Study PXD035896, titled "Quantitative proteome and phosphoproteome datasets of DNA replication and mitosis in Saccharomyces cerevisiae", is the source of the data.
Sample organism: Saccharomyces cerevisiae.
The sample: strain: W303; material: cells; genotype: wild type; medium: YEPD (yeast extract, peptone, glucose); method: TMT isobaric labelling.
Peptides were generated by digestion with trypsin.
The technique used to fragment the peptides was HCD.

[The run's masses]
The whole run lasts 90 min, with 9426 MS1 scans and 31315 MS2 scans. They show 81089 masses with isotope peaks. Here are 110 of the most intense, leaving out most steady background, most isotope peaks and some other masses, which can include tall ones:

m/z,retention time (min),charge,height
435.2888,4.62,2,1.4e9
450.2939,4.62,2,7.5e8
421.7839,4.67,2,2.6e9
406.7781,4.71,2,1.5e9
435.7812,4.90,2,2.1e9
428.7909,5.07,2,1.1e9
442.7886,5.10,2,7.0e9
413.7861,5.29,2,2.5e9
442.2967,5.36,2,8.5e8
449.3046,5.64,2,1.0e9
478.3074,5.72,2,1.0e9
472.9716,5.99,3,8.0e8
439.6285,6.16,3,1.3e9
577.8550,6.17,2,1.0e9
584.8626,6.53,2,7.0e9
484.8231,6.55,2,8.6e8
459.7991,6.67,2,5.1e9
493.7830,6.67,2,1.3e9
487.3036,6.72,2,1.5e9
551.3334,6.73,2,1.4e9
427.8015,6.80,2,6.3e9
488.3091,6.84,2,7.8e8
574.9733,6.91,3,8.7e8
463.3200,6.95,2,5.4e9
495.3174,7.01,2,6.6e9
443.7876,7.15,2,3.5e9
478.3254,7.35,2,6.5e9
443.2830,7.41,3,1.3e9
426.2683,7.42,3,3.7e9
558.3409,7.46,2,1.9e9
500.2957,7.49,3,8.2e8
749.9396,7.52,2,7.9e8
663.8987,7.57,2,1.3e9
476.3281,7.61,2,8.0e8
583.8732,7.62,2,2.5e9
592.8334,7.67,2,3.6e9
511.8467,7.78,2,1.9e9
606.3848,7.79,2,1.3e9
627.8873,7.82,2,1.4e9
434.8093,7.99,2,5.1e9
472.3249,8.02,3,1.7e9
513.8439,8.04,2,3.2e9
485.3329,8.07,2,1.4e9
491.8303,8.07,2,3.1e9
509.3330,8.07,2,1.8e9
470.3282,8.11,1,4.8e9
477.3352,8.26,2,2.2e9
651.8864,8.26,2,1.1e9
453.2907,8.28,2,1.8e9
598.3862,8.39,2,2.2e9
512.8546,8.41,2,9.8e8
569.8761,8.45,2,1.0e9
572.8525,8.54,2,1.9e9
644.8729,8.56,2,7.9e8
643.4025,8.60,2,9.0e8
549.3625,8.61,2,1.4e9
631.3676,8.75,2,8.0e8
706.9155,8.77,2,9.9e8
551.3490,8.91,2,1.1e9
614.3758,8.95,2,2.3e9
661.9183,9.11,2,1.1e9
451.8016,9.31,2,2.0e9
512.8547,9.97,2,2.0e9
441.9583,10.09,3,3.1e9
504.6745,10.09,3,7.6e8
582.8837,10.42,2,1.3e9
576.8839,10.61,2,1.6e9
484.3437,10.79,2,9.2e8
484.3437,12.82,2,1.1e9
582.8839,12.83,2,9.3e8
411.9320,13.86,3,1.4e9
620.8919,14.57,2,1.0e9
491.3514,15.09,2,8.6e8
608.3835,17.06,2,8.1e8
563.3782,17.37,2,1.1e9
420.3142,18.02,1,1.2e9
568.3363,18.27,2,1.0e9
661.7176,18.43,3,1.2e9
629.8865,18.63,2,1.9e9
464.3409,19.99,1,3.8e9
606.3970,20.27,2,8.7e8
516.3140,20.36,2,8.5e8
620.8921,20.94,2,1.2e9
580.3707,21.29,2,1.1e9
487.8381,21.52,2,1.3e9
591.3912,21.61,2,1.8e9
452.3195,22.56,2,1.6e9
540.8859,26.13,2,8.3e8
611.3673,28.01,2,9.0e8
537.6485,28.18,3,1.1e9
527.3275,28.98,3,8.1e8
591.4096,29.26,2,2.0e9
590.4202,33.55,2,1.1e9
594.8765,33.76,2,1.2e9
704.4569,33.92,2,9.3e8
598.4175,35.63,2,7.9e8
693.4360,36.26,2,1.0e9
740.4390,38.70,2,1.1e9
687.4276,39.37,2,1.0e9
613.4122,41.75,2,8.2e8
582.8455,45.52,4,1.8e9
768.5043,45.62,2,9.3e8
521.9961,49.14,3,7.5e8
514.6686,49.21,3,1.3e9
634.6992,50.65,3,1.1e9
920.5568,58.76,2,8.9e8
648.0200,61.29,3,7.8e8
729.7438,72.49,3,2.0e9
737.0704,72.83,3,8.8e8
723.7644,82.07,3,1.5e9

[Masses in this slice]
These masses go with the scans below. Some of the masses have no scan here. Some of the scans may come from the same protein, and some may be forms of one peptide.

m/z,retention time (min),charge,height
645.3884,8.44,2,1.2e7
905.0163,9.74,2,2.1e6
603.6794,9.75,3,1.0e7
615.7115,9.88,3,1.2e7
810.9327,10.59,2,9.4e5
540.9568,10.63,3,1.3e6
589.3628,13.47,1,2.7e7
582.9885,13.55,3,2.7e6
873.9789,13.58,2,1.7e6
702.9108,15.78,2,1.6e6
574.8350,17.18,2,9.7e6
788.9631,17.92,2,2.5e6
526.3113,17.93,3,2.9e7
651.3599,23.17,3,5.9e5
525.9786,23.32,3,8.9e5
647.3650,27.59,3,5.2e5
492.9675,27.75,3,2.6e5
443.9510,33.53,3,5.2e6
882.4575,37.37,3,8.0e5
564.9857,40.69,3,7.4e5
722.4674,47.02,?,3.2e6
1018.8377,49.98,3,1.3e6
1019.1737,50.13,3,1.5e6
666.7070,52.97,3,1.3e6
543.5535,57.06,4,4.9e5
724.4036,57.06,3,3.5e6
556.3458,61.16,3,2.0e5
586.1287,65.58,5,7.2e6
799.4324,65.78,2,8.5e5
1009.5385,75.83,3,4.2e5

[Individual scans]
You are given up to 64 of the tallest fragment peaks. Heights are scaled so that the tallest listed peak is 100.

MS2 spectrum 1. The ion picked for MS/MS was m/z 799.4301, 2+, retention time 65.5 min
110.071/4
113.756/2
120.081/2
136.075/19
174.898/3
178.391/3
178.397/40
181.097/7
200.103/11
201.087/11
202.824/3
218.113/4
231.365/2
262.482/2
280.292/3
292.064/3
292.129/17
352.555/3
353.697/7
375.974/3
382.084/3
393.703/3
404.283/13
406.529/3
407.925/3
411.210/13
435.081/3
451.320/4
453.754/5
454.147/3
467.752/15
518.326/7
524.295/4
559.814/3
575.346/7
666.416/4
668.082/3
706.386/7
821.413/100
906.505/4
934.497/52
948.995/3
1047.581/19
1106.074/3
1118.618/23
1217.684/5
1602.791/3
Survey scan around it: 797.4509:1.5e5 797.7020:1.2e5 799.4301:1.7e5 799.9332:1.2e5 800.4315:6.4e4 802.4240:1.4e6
Interpreted peaks: 136.075 -> imm Y, 200.103 -> y2-18, 201.087 -> y2-17, 218.113 -> y2, 292.129 -> internal YQ, 404.283 -> b1, 518.326 -> b2, 575.346 -> b3, 706.386 -> b4, 821.413 -> b5, 906.505 -> a6, 934.497 -> b6, 1047.581 -> b7, 1118.618 -> b8, 1217.684 -> b9
Peptide call: [TMTpro]-VNGMDILAVYQA
Probability: 99%
Alternatives: nothing close
Source protein: Pyruvate dehydrogenase E1 component subunit alpha, mitochondrial (PDA1, P16387)

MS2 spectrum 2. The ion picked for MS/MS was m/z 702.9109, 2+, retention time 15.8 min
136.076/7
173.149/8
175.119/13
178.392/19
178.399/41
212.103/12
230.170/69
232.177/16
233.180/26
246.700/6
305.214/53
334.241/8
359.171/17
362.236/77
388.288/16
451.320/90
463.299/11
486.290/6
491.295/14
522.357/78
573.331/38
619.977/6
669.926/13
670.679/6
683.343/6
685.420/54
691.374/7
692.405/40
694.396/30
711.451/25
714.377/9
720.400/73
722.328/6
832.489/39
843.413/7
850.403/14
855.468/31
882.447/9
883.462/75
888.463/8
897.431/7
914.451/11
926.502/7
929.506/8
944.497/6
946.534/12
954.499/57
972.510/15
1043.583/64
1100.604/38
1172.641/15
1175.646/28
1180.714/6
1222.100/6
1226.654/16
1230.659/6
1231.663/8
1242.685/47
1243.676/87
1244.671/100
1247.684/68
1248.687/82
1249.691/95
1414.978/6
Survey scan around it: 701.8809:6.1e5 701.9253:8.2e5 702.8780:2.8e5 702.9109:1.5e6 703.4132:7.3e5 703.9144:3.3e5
Interpreted peaks: 136.076 -> imm Y, 305.214 -> cleaved tag, 334.241 -> a1, 359.171 -> internal PNF, 362.236 -> b1, 451.320 -> y1, 522.357 -> y2, 573.331 -> b3, 685.420 -> y3, 692.405 -> a4, 694.396 -> precursor-17(2+), 720.400 -> b4, 832.489 -> y4, 855.468 -> a5, 883.462 -> b5, 926.502 -> a6, 929.506 -> y5-17, 946.534 -> y5, 954.499 -> b6, 1043.583 -> y6
Peptide call: [TMTpro]-GPNFYAK[TMTpro]
Probability: 99%
Alternatives: nothing close
Source protein: CDC5 pindle pole body anchor protein 1 (CSA1, Q06616)

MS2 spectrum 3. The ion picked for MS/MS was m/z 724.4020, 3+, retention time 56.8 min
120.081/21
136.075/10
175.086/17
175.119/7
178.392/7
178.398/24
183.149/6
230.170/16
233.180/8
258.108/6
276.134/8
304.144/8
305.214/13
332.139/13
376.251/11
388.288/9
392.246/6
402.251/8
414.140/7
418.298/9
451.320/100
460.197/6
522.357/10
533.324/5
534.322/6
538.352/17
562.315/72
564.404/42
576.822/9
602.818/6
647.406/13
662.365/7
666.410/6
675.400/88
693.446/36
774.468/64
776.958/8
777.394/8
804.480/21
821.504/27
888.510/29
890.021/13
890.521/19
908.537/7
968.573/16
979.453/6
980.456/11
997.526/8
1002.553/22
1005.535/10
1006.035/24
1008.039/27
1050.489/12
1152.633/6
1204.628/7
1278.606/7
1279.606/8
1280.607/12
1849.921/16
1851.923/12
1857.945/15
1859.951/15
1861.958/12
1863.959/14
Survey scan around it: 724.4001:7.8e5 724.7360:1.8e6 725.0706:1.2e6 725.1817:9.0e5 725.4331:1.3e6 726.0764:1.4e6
Interpreted peaks: 305.214 -> cleaved tag, 418.298 -> b1, 451.320 -> y1, 533.324 -> b2, 534.322 -> b2 13C, 538.352 -> y2, 662.365 -> b3, 666.410 -> y3, 777.394 -> b4, 979.453 -> b6, 980.456 -> b6 13C, 1050.489 -> b7, 1278.606 -> b9, 1279.606 -> b9 13C, 1280.607 -> b9 13C2
Peptide call: [TMTpro]-LDEDSDALDLLQSK[TMTpro] isolated at M+1
Probability: 90%
Alternatives: nothing close
Source protein: Ran GTPase-activating protein 1 (RNA1, P11745)

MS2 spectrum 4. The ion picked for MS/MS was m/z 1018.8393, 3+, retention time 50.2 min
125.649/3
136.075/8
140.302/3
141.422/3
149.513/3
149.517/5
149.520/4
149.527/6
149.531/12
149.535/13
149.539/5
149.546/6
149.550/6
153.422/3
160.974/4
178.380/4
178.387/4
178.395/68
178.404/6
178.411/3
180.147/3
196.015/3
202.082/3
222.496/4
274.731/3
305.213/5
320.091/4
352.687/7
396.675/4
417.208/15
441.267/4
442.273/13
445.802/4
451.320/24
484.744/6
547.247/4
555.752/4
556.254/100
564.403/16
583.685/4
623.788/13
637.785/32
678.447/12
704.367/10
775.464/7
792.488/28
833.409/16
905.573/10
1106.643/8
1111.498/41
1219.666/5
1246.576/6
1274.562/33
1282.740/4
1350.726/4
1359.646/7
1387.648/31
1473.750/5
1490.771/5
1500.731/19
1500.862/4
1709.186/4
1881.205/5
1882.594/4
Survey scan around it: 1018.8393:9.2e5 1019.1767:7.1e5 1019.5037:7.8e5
Interpreted peaks: 136.075 -> imm Y, 202.082 -> internal SN, 305.213 -> cleaved tag, 320.091 -> internal GM[Oxidation]D, 352.687 -> b3(2+), 417.208 -> b4(2+), 442.273 -> b1, 451.320 -> y1, 547.247 -> b6-18(2+), 556.254 -> b6(2+), 564.403 -> y2, 637.785 -> b7(2+), 678.447 -> y3, 704.367 -> b3, 775.464 -> y4-17, 792.488 -> y4, 833.409 -> b4, 905.573 -> y5, 1106.643 -> y7, 1111.498 -> b6, 1246.576 -> a7, 1274.562 -> b7, 1350.726 -> y9, 1359.646 -> a8, 1387.648 -> b8, 1490.771 -> y11-64, 1500.731 -> b9
Peptide call: [TMTpro]-HFDEYDYIIGM[Oxidation]DESNINNLK[TMTpro]
Probability: 99%
Alternatives: nothing close
Source protein: Low molecular weight phosphotyrosine protein phosphatase (LTP1, P40347)

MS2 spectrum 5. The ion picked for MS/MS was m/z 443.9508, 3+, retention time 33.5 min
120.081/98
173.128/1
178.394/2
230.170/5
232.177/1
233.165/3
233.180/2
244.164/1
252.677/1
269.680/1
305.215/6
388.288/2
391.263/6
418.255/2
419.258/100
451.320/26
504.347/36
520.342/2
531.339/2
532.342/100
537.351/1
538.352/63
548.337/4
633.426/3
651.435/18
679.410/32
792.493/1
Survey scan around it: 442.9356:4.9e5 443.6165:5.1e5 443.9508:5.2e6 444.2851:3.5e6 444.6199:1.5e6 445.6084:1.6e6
Interpreted peaks: 120.081 -> imm F, 269.680 -> y2(2+), 305.215 -> cleaved tag, 419.258 -> y5-18(2+), 451.320 -> y1, 504.347 -> a3, 520.342 -> y2-18, 532.342 -> b3, 538.352 -> y2, 633.426 -> y3-18, 651.435 -> y3, 679.410 -> b4, 792.493 -> b5
Peptide call: [TMTpro]-LGGFISK[TMTpro]
Probability: 65%
Alternatives: nothing close

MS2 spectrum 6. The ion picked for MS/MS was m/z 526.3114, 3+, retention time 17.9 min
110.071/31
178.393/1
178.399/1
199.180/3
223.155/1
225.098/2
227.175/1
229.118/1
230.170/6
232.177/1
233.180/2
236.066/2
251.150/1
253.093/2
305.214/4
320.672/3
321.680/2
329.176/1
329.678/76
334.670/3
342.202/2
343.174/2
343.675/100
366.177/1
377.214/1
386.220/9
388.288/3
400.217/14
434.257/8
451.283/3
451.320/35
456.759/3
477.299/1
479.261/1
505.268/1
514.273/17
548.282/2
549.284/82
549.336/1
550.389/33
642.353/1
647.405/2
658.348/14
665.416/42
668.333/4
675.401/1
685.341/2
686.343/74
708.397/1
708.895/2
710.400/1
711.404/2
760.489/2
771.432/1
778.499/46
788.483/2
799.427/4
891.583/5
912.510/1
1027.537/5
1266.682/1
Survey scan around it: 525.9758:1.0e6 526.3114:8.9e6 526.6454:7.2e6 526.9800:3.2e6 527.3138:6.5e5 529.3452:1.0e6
Interpreted peaks: 110.071 -> imm H, 199.180 -> internal IL-28, 223.155 -> internal HI-28, 225.098 -> internal DH-28, 227.175 -> internal IL, 229.118 -> internal LD, 251.150 -> internal HI, 253.093 -> internal DH, 305.214 -> cleaved tag, 334.670 -> b3-18(2+), 342.202 -> internal ILD, 343.675 -> b3(2+), 366.177 -> internal DHI, 400.217 -> b4(2+), 434.257 -> b1, 451.320 -> y1, 456.759 -> b5(2+), 479.261 -> internal DHIL, 505.268 -> b6-18(2+), 514.273 -> b6(2+), 549.284 -> b2, 550.389 -> y2, 647.405 -> y3-18, 658.348 -> a3, 665.416 -> y3, 668.333 -> b3-18, 686.343 -> b3, 760.489 -> y4-18, 771.432 -> a4, 778.499 -> y4, 799.427 -> b4, 891.583 -> y5, 912.510 -> b5, 1027.537 -> b6
Peptide call: [TMTpro]-EDHILDVK[TMTpro]
Probability: 99%
Alternatives: nothing close
Source protein: Dihydrolipoyl dehydrogenase, mitochondrial (LPD1, P09624)

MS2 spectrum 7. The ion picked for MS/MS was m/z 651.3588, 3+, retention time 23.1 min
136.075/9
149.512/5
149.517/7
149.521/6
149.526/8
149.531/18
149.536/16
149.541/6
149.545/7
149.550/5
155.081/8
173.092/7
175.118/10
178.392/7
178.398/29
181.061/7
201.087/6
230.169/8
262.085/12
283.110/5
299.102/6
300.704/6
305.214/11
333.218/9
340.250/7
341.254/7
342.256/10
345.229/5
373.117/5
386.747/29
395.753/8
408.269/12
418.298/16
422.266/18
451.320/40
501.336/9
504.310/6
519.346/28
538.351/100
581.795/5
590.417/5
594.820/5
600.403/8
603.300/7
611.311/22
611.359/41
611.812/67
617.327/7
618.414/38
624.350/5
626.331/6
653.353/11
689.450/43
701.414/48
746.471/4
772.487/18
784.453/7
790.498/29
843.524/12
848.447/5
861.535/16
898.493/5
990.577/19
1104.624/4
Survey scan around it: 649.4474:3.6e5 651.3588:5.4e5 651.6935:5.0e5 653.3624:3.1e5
Interpreted peaks: 136.075 -> imm Y, 155.081 -> internal AT-18, 173.092 -> internal AT, 201.087 -> internal AE, 262.085 -> internal NM[Oxidation], 305.214 -> cleaved tag, 418.298 -> b1, 451.320 -> y1, 501.336 -> b2-18, 519.346 -> b2, 538.351 -> y2, 581.795 -> y7(2+), 590.417 -> a3, 600.403 -> b3-18, 618.414 -> b3, 689.450 -> b4, 701.414 -> y3, 772.487 -> b5-18, 784.453 -> y4-64, 790.498 -> b5, 843.524 -> b6-18, 848.447 -> y4, 861.535 -> b6, 898.493 -> y5-64, 990.577 -> b7, 1104.624 -> b8
Peptide call: [TMTpro]-LTVATAENM[Oxidation]YSK[TMTpro]
Probability: 99%
Alternatives: nothing close
Source protein: V-type proton ATPase subunit c'' (VMA16, P23968)

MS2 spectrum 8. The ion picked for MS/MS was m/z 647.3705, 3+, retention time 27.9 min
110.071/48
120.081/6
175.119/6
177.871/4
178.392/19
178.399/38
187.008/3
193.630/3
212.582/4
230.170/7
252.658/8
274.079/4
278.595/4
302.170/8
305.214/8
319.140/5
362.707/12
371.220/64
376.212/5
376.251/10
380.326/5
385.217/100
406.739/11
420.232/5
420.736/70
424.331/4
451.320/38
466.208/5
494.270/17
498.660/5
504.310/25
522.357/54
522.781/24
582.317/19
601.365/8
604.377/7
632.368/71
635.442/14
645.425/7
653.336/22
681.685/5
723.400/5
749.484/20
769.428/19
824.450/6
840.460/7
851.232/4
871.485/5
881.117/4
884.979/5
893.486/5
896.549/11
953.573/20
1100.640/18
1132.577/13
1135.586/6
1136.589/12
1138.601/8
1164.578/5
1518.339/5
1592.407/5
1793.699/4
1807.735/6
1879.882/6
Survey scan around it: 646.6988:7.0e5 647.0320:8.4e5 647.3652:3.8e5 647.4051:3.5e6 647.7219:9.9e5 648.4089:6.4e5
Interpreted peaks: 110.071 -> imm H, 120.081 -> imm F, 305.214 -> cleaved tag, 319.140 -> internal GFN, 376.212 -> b4-18(2+), 376.251 -> b1, 385.217 -> b4(2+), 420.736 -> b5(2+), 451.320 -> y1, 466.208 -> internal FGFN, 494.270 -> b6(2+), 504.310 -> b2, 522.357 -> y2, 522.781 -> b7(2+), 604.377 -> a3, 632.368 -> b3, 635.442 -> y3, 653.336 -> b9(2+), 749.484 -> y4, 769.428 -> b4, 840.460 -> b5, 896.549 -> y5, 953.573 -> y6, 1100.640 -> y7
Peptide call: [TMTpro]-AQQHAFGFNIAK[TMTpro]
Probability: 99%
Alternatives: nothing close
Source protein: CDC5 pindle pole body anchor protein 1 (CSA1, Q06616)

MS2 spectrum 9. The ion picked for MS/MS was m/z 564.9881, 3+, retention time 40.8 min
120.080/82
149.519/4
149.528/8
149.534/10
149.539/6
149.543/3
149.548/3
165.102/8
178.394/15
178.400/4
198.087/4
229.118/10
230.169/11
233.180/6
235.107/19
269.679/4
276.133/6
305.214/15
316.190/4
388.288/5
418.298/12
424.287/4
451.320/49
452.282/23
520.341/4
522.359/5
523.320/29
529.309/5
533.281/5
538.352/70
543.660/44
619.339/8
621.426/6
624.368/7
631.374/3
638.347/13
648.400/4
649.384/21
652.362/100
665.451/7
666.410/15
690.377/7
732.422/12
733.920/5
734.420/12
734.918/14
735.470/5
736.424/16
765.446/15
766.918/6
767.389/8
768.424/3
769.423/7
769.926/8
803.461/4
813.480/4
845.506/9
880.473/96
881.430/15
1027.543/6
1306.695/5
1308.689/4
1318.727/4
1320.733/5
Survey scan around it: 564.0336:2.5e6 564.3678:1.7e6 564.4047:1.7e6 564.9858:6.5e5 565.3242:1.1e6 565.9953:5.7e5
Interpreted peaks: 120.080 -> imm F, 229.118 -> internal ID, 269.679 -> y2(2+), 276.133 -> internal FQ, 305.214 -> cleaved tag, 424.287 -> a1, 451.320 -> y1, 452.282 -> b1, 520.341 -> y2-18, 523.320 -> b2, 538.352 -> y2, 624.368 -> a3, 648.400 -> y3-18, 649.384 -> y3-17, 652.362 -> b3, 666.410 -> y3, 765.446 -> b4, 813.480 -> y4, 880.473 -> b5, 1027.543 -> b6
Peptide call: [TMTpro]-FAEIDFQSK[TMTpro]
Probability: 99%
Alternatives: nothing close
Source protein: Protein MSN5 (MSN5, P52918)

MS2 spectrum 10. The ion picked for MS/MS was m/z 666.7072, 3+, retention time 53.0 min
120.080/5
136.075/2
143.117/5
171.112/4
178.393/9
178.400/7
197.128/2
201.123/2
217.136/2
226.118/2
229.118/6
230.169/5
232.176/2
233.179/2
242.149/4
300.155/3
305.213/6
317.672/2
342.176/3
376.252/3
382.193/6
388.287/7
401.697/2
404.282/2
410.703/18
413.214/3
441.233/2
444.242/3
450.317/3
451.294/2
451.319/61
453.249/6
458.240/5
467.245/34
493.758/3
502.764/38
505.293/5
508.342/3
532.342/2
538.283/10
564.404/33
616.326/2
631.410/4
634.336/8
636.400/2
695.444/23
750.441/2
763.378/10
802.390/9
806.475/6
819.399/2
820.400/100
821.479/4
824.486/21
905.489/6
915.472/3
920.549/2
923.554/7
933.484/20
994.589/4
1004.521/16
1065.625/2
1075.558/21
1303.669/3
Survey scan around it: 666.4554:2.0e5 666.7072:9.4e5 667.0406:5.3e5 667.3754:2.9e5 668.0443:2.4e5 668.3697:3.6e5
Interpreted peaks: 143.117 -> internal GI-28, 171.112 -> internal GI, 201.123 -> internal VE-28, 229.118 -> internal VE, 242.149 -> internal GIA, 300.155 -> internal EGI, 305.213 -> cleaved tag, 376.252 -> b1, 451.319 -> y1, 505.293 -> b2, 564.404 -> y2, 616.326 -> b3-18, 634.336 -> b3, 695.444 -> y3, 763.378 -> b4, 802.390 -> b5-18, 806.475 -> y4-18, 820.400 -> b5, 824.486 -> y4, 905.489 -> a6, 915.472 -> b6-18, 923.554 -> y5, 933.484 -> b6, 994.589 -> y6, 1004.521 -> b7, 1065.625 -> y7, 1075.558 -> b8, 1303.669 -> b10
Peptide call: [TMTpro]-AEEEGIAAVEMLK[TMTpro]
Probability: 99%
Alternatives: nothing close
Source protein: Dihydrolipoyl dehydrogenase, mitochondrial (LPD1, P09624)

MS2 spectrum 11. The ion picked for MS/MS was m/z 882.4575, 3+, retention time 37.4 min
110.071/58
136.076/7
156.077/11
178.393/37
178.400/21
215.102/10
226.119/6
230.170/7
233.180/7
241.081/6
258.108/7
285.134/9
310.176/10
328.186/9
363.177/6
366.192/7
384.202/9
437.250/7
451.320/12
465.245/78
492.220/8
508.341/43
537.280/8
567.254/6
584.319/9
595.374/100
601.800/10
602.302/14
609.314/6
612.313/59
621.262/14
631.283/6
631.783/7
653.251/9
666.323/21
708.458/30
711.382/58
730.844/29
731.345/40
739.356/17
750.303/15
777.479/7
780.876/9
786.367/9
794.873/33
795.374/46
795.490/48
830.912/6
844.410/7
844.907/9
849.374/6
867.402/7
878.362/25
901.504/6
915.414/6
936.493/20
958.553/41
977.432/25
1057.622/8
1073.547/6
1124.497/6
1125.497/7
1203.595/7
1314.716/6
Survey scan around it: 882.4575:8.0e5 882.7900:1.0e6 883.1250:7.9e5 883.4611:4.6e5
Interpreted peaks: 110.071 -> imm H, 136.076 -> imm Y, 215.102 -> b2, 226.119 -> internal PQ, 258.108 -> internal EQ, 285.134 -> internal HF, 310.176 -> b3-18, 328.186 -> b3, 363.177 -> internal PQH, 384.202 -> internal HFV, 437.250 -> a4, 451.320 -> y1, 465.245 -> b4, 492.220 -> internal PQHE, 508.341 -> y2, 537.280 -> b9(2+), 584.319 -> a5, 595.374 -> y3, 601.800 -> b10(2+), 602.302 -> b10(2+) 13C, 612.313 -> b5, 621.262 -> internal PQHEE, 666.323 -> b11(2+), 708.458 -> y4, 711.382 -> b6, 730.844 -> b12(2+), 731.345 -> b12(2+) 13C, 750.303 -> internal PQHEEE, 777.479 -> y5-18, 794.873 -> b13(2+), 795.374 -> b13(2+) 13C, 795.490 -> y5, 844.410 -> b14(2+), 844.907 -> b14(2+) 13C, 936.493 -> b8, 958.553 -> y6, 1057.622 -> y7, 1073.547 -> b9, 1314.716 -> y9
Peptide call: [Acetyl]-ATLHFVPQHEEEQVYSISGK[TMTpro]
Probability: 99%
Alternatives: nothing close
Source protein: Ran GTPase-activating protein 1 (RNA1, P11745)

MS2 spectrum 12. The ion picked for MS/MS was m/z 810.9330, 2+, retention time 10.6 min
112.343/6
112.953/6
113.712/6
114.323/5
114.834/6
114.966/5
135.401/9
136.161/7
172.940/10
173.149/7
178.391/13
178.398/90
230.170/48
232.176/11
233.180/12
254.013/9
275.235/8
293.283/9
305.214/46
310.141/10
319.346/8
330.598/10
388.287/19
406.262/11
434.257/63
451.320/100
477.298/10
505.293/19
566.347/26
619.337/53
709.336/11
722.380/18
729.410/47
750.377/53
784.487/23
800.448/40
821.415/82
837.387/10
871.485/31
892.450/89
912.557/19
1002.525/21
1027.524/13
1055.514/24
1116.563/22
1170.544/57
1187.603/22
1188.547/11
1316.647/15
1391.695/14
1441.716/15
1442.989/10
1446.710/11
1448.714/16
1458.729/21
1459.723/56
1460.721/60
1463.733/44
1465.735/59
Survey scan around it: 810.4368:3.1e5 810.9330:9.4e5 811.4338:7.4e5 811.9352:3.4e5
Interpreted peaks: 305.214 -> cleaved tag, 406.262 -> a1, 434.257 -> b1, 451.320 -> y1, 477.298 -> a2, 505.293 -> b2, 566.347 -> y2, 619.337 -> b3, 722.380 -> a4, 729.410 -> y3, 750.377 -> b4, 800.448 -> y4, 821.415 -> b5, 871.485 -> y5, 892.450 -> b6, 1002.525 -> y6, 1027.524 -> a7, 1055.514 -> b7, 1116.563 -> y7, 1170.544 -> b8, 1187.603 -> y8
Peptide call: [TMTpro]-EANMAAYDK[TMTpro]
Probability: 99%
Alternatives: nothing close
Source protein: Dihydrolipoyl dehydrogenase, mitochondrial (LPD1, P09624)

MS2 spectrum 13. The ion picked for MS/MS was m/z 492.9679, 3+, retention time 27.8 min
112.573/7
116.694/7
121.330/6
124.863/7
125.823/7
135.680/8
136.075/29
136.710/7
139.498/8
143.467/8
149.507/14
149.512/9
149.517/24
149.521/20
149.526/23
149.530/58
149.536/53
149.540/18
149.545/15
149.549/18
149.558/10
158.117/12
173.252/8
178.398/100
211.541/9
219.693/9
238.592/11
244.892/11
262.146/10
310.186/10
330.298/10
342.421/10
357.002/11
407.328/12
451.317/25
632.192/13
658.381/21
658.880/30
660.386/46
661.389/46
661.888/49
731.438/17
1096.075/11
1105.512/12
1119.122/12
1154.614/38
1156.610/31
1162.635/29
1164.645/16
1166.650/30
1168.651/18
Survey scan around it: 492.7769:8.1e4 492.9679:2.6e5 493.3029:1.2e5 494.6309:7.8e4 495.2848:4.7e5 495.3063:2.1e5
Interpreted peaks: -
Peptide call: unknown

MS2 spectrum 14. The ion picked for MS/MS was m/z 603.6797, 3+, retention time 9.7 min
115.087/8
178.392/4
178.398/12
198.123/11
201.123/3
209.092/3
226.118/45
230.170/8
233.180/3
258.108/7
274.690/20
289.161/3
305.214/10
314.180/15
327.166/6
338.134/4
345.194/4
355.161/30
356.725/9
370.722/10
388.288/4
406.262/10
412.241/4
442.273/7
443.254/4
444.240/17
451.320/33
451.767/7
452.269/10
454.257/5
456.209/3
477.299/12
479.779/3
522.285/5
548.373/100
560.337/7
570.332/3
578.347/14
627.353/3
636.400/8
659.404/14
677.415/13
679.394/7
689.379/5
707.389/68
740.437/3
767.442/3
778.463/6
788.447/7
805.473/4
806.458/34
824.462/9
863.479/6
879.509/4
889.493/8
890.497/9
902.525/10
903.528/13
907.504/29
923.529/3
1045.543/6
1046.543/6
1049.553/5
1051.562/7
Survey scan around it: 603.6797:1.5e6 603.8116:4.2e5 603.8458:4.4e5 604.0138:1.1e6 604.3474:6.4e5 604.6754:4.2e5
Interpreted peaks: 198.123 -> internal PQ-28, 201.123 -> internal VT, 226.118 -> internal PQ, 258.108 -> internal QE, 274.690 -> y2(2+), 305.214 -> cleaved tag, 327.166 -> internal TPQ, 355.161 -> internal PQE, 406.262 -> b1, 443.254 -> y5-17(2+), 451.320 -> y1, 451.767 -> y5(2+), 456.209 -> internal TPQE, 477.299 -> b2, 548.373 -> y2, 560.337 -> b3-18, 578.347 -> b3, 659.404 -> y3-18, 677.415 -> y3, 679.394 -> a4, 689.379 -> b4-18, 707.389 -> b4, 778.463 -> a5, 788.447 -> b5-18, 805.473 -> y4, 806.458 -> b5, 879.509 -> a6, 889.493 -> b6-18, 902.525 -> y5, 907.504 -> b6
Peptide call: [TMTpro]-TATEVTPQEPK[TMTpro]
Probability: 99%
Alternatives: nothing close
Source protein: DNA-directed RNA polymerases I and III subunit RPAC2 (RPC19, P28000)

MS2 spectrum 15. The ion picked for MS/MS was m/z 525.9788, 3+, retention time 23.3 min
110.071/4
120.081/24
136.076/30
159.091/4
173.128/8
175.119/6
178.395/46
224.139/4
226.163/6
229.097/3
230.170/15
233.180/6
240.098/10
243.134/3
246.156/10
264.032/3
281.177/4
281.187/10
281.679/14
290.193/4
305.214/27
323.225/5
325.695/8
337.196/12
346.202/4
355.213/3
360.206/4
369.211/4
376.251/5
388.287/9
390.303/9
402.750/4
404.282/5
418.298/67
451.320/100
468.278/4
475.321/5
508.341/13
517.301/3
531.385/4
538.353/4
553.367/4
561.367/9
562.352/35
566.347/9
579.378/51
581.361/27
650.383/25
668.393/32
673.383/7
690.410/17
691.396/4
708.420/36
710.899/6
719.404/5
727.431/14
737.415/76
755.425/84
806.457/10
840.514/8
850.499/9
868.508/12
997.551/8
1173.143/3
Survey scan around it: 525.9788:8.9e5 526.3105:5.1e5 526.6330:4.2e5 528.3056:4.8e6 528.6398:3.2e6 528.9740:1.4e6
Interpreted peaks: 136.076 -> imm Y, 226.163 -> y1(2+), 243.134 -> internal IE, 281.679 -> y2-17(2+), 290.193 -> y2(2+), 305.214 -> cleaved tag, 346.202 -> y3-17(2+), 390.303 -> a1, 418.298 -> b1, 451.320 -> y1, 553.367 -> a2, 561.367 -> y2-18, 562.352 -> y2-17, 579.378 -> y2, 581.361 -> b2, 650.383 -> b3-18, 668.393 -> b3, 690.410 -> y3-18, 691.396 -> y3-17, 708.420 -> y3, 727.431 -> a4, 737.415 -> b4-18, 755.425 -> b4, 840.514 -> a5, 850.499 -> b5-18, 868.508 -> b5, 997.551 -> b6
Peptide call: [TMTpro]-LYSSIEQK[TMTpro]
Probability: 98%
Alternatives: nothing close
Source protein: Transcriptional regulatory protein SDS3 (SDS3, P40505)

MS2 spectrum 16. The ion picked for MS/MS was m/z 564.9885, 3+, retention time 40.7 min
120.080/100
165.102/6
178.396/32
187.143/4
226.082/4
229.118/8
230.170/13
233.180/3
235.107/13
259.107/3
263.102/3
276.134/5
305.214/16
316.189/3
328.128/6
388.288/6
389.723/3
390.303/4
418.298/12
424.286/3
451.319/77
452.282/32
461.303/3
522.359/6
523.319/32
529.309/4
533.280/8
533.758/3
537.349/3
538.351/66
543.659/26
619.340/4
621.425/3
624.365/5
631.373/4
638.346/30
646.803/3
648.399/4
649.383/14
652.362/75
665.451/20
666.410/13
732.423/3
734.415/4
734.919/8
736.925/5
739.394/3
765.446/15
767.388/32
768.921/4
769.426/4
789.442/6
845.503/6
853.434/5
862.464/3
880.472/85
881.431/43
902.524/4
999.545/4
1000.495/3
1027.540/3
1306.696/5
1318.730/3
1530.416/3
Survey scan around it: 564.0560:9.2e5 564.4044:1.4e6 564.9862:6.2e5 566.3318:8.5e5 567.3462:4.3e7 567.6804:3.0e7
The same precursor as scan 9 and at about the same time. The peaks in common include scan 9's b2, b3, b4, b5, b6, y1, y2 and y3.
Interpreted peaks: 120.080 -> imm F, 229.118 -> internal ID, 235.107 -> internal DF-28, 263.102 -> internal DF, 276.134 -> internal FQ, 305.214 -> cleaved tag, 424.286 -> a1, 451.319 -> y1, 452.282 -> b1, 523.319 -> b2, 538.351 -> y2, 624.365 -> a3, 648.399 -> y3-18, 649.383 -> y3-17, 652.362 -> b3, 666.410 -> y3, 765.446 -> b4, 862.464 -> b5-18, 880.472 -> b5, 999.545 -> a6, 1027.540 -> b6
Peptide call: [TMTpro]-FAEIDFQSK[TMTpro]
Probability: 99%
Alternatives: nothing close
Source protein: Protein MSN5 (MSN5, P52918)

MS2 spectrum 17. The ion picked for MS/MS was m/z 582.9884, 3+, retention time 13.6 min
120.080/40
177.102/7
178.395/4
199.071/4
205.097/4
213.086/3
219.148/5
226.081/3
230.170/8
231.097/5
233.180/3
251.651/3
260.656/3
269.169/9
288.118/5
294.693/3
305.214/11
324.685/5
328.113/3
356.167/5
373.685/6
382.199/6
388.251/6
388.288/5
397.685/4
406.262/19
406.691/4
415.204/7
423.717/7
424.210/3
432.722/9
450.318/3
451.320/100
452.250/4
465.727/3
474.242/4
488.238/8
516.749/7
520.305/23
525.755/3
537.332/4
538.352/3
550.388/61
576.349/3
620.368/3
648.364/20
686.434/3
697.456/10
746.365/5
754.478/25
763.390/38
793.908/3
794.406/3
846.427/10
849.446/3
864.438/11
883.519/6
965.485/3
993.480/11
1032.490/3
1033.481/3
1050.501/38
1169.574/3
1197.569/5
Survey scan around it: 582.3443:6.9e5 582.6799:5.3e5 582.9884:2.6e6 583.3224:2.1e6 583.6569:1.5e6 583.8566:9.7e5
Interpreted peaks: 120.080 -> imm F, 177.102 -> internal GF-28, 205.097 -> internal GF, 213.086 -> internal TE-18, 231.097 -> internal TE, 288.118 -> internal TEG, 305.214 -> cleaved tag, 406.262 -> b1, 451.320 -> y1, 520.305 -> b2, 550.388 -> y2, 620.368 -> a3, 648.364 -> b3, 697.456 -> y3, 746.365 -> b4-17, 754.478 -> y4, 763.390 -> b4, 846.427 -> b5-18, 864.438 -> b5, 883.519 -> y5, 965.485 -> a6, 993.480 -> b6, 1032.490 -> b7-18, 1033.481 -> b7-17, 1050.501 -> b7, 1169.574 -> a8, 1197.569 -> b8
Peptide call: [TMTpro]-TNQDTEGFVK[TMTpro]
Probability: 99%
Alternatives: nothing close
Source protein: Dihydrolipoyl dehydrogenase, mitochondrial (LPD1, P09624)

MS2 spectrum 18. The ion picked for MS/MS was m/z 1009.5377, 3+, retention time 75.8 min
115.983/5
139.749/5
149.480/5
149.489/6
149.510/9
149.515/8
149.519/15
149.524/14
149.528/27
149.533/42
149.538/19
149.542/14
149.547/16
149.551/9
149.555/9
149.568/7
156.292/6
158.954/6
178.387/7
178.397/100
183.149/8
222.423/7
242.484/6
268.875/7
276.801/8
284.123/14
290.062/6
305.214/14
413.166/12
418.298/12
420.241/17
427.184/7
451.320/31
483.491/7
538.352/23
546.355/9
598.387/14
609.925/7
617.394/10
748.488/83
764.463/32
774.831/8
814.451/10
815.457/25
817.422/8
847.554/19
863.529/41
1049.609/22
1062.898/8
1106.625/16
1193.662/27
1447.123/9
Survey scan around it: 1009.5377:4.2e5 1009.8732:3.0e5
Interpreted peaks: 284.123 -> internal PAD, 305.214 -> cleaved tag, 413.166 -> internal PADE, 418.298 -> b1, 451.320 -> y1, 538.352 -> y2, 546.355 -> b2, 617.394 -> b3, 748.488 -> y4, 764.463 -> b4, 847.554 -> y5, 863.529 -> b5, 1049.609 -> b6, 1106.625 -> b7, 1193.662 -> b8
Peptide call: [TMTpro]-IQAFVWGSPADEEEESVVPLSK[TMTpro] isolated at M+1
Probability: 99%
Alternatives: nothing close
Source protein: CDC5 pindle pole body anchor protein 1 (CSA1, Q06616)

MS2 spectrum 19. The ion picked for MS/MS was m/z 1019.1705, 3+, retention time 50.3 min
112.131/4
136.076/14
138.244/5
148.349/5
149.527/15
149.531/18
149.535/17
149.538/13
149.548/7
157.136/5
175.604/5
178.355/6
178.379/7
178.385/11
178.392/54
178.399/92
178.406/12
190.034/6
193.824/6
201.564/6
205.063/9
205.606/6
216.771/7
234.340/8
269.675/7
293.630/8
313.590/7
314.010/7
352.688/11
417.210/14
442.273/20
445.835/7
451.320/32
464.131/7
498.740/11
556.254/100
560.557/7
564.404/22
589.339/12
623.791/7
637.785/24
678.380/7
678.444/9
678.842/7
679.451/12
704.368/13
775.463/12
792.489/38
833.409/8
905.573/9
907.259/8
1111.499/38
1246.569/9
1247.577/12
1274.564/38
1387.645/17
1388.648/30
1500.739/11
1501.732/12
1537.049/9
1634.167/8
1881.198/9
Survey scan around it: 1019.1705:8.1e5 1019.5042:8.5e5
Interpreted peaks: 136.076 -> imm Y, 205.063 -> internal GM[Oxidation], 352.688 -> b3(2+), 417.210 -> b4(2+), 442.273 -> b1, 451.320 -> y1, 498.740 -> b5(2+), 556.254 -> b6(2+), 564.404 -> y2, 589.339 -> b2, 637.785 -> b7(2+), 678.444 -> y3, 679.451 -> y3 13C, 704.368 -> b3, 775.463 -> y4-17, 792.489 -> y4, 833.409 -> b4, 905.573 -> y5, 1111.499 -> b6, 1246.569 -> a7, 1247.577 -> a7 13C, 1274.564 -> b7, 1387.645 -> b8, 1388.648 -> b8 13C, 1500.739 -> b9, 1501.732 -> b9 13C
Peptide call: [TMTpro]-HFDEYDYIIGM[Oxidation]DESNINNLK[TMTpro] isolated at M+1
Probability: 95%
Alternatives: nothing close
Source protein: Low molecular weight phosphotyrosine protein phosphatase (LTP1, P40347)

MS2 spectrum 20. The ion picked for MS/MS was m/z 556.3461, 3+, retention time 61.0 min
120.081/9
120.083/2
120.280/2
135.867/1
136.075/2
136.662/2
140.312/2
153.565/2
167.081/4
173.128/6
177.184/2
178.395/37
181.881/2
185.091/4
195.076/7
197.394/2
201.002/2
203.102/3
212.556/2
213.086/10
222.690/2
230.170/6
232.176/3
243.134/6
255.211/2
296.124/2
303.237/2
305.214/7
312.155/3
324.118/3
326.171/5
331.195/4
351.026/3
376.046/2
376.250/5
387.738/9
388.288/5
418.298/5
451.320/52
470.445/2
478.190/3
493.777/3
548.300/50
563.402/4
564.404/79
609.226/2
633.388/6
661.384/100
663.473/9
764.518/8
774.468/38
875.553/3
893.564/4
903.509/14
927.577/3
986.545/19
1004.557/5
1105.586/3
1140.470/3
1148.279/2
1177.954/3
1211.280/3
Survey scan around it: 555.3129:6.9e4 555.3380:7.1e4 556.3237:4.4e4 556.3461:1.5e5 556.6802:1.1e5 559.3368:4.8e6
Interpreted peaks: 243.134 -> internal IE, 305.214 -> cleaved tag, 376.250 -> b1, 451.320 -> y1, 548.300 -> b3, 564.404 -> y2, 633.388 -> a4, 661.384 -> b4, 663.473 -> y3, 764.518 -> y4, 774.468 -> b5, 875.553 -> y5-18, 893.564 -> y5, 903.509 -> b6, 986.545 -> b7-18, 1004.557 -> b7
Peptide call: [TMTpro]-AGDIIETVLK[TMTpro]
Probability: 99%
Alternatives: nothing close
Source protein: Midasin (MDN1, Q12019)

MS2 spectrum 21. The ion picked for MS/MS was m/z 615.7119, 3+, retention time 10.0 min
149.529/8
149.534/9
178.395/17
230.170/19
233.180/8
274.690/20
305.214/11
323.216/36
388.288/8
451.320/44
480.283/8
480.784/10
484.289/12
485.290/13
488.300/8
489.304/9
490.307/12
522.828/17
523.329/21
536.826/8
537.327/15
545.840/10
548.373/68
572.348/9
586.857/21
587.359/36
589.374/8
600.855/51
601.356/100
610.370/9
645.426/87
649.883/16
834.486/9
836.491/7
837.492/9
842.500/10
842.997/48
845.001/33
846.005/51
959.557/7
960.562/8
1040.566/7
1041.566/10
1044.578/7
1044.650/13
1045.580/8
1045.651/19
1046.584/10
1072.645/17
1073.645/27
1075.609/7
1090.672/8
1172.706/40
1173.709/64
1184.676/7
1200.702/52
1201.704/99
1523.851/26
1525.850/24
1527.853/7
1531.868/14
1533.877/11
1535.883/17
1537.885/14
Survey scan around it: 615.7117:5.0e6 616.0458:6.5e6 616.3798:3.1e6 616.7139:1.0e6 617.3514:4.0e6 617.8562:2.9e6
Interpreted peaks: 274.690 -> y2(2+), 305.214 -> cleaved tag, 323.216 -> y3(2+), 451.320 -> y1, 480.283 -> b6(2+), 536.826 -> b7(2+), 548.373 -> y2, 572.348 -> b2-17, 589.374 -> b2, 600.855 -> b8(2+), 645.426 -> y3, 959.557 -> b6, 960.562 -> b6 13C, 1044.650 -> a7, 1072.645 -> b7, 1172.706 -> a8, 1200.702 -> b8
Peptide call: [TMTpro]-QRPVSSLQPPK[TMTpro]
Probability: 99%
Alternatives: nothing close
Source protein: CDC5 pindle pole body anchor protein 1 (CSA1, Q06616)

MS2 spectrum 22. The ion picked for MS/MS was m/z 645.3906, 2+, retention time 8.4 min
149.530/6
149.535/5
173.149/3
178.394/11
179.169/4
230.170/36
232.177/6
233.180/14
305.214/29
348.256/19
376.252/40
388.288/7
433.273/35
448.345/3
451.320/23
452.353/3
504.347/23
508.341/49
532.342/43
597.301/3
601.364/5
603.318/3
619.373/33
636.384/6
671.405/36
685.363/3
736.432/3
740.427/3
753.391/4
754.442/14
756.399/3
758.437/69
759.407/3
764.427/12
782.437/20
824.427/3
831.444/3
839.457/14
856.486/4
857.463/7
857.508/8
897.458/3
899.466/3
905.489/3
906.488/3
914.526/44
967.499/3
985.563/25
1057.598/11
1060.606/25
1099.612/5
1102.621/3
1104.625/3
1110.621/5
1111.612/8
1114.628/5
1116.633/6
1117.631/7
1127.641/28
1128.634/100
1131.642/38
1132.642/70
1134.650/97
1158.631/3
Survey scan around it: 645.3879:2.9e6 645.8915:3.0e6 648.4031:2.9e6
Interpreted peaks: 305.214 -> cleaved tag, 348.256 -> a1, 376.252 -> b1, 433.273 -> b2, 451.320 -> y1, 504.347 -> a3, 508.341 -> y2, 532.342 -> b3, 601.364 -> b4-18, 619.373 -> b4, 636.384 -> precursor-18(2+), 671.405 -> y3, 740.427 -> y4-18, 754.442 -> a5, 758.437 -> y4, 764.427 -> b5-18, 782.437 -> b5, 839.457 -> b6, 857.508 -> y5, 914.526 -> y6
Peptide call: [TMTpro]-AGVSYGK[TMTpro]
Probability: 99%
Alternatives: nothing close
Source protein: Pyruvate dehydrogenase E1 component subunit alpha, mitochondrial (PDA1, P16387)

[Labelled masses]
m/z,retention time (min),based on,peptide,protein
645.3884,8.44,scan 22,[TMTpro]-AGVSYGK[TMTpro],PDA1
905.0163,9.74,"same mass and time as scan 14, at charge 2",[TMTpro]-TATEVTPQEPK[TMTpro],RPC19
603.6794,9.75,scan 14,[TMTpro]-TATEVTPQEPK[TMTpro],RPC19
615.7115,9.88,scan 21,[TMTpro]-QRPVSSLQPPK[TMTpro],CSA1
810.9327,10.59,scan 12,[TMTpro]-EANMAAYDK[TMTpro],LPD1
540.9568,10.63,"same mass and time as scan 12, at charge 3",[TMTpro]-EANMAAYDK[TMTpro],LPD1
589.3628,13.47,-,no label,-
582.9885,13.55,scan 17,[TMTpro]-TNQDTEGFVK[TMTpro],LPD1
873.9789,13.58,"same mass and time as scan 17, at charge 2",[TMTpro]-TNQDTEGFVK[TMTpro],LPD1
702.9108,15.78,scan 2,[TMTpro]-GPNFYAK[TMTpro],CSA1
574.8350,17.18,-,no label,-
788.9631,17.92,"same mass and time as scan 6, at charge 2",[TMTpro]-EDHILDVK[TMTpro],LPD1
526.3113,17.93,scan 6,[TMTpro]-EDHILDVK[TMTpro],LPD1
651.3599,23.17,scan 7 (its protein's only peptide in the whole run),[TMTpro]-LTVATAENM[Oxidation]YSK[TMTpro],VMA16 (rests on one peptide)
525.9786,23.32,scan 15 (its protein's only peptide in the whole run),[TMTpro]-LYSSIEQK[TMTpro],SDS3 (rests on one peptide)
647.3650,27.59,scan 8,[TMTpro]-AQQHAFGFNIAK[TMTpro],CSA1
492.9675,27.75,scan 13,no label,-
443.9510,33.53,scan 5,[TMTpro]-LGGFISK[TMTpro] (uncertain),-
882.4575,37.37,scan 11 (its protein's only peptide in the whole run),[Acetyl]-ATLHFVPQHEEEQVYSISGK[TMTpro],RNA1 (rests on one peptide)
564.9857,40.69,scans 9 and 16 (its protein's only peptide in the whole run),[TMTpro]-FAEIDFQSK[TMTpro],MSN5 (rests on one peptide)
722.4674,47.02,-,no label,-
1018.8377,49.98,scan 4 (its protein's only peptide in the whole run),[TMTpro]-HFDEYDYIIGM[Oxidation]DESNINNLK[TMTpro],LTP1 (rests on one peptide)
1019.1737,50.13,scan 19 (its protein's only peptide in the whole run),[TMTpro]-HFDEYDYIIGM[Oxidation]DESNINNLK[TMTpro] isolated at M+1,LTP1 (rests on one peptide)
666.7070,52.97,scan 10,[TMTpro]-AEEEGIAAVEMLK[TMTpro],LPD1
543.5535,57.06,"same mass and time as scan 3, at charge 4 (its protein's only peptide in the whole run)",[TMTpro]-LDEDSDALDLLQSK[TMTpro] isolated at M+1,RNA1 (rests on one peptide)
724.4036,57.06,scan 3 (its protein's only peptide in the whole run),[TMTpro]-LDEDSDALDLLQSK[TMTpro] isolated at M+1,RNA1 (rests on one peptide)
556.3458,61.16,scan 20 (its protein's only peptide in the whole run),[TMTpro]-AGDIIETVLK[TMTpro],MDN1 (rests on one peptide)
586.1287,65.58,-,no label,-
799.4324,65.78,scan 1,[TMTpro]-VNGMDILAVYQA,PDA1
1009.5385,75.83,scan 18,[TMTpro]-IQAFVWGSPADEEEESVVPLSK[TMTpro] isolated at M+1,CSA1

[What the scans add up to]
- Scans 1 and 22: 2 peptides of Pyruvate dehydrogenase E1 component subunit alpha, mitochondrial (PDA1, P16387). These scans cover residues 163-169 and 274-285 of its 420 residues.
- Scans 2, 8, 18 and 21: 4 peptides of CDC5 pindle pole body anchor protein 1 (CSA1, Q06616). These scans cover residues 46-57, 62-83 and 181-198 of its 221 residues.
- Scans 3 and 11: 2 peptides of Ran GTPase-activating protein 1 (RNA1, P11745). These scans cover residues 2-21 and 333-346 of its 407 residues.
- Scans 6, 10, 12 and 17: 4 peptides of Dihydrolipoyl dehydrogenase, mitochondrial (LPD1, P09624). These scans cover residues 161-168, 357-369, 422-431 and 487-495 of its 499 residues.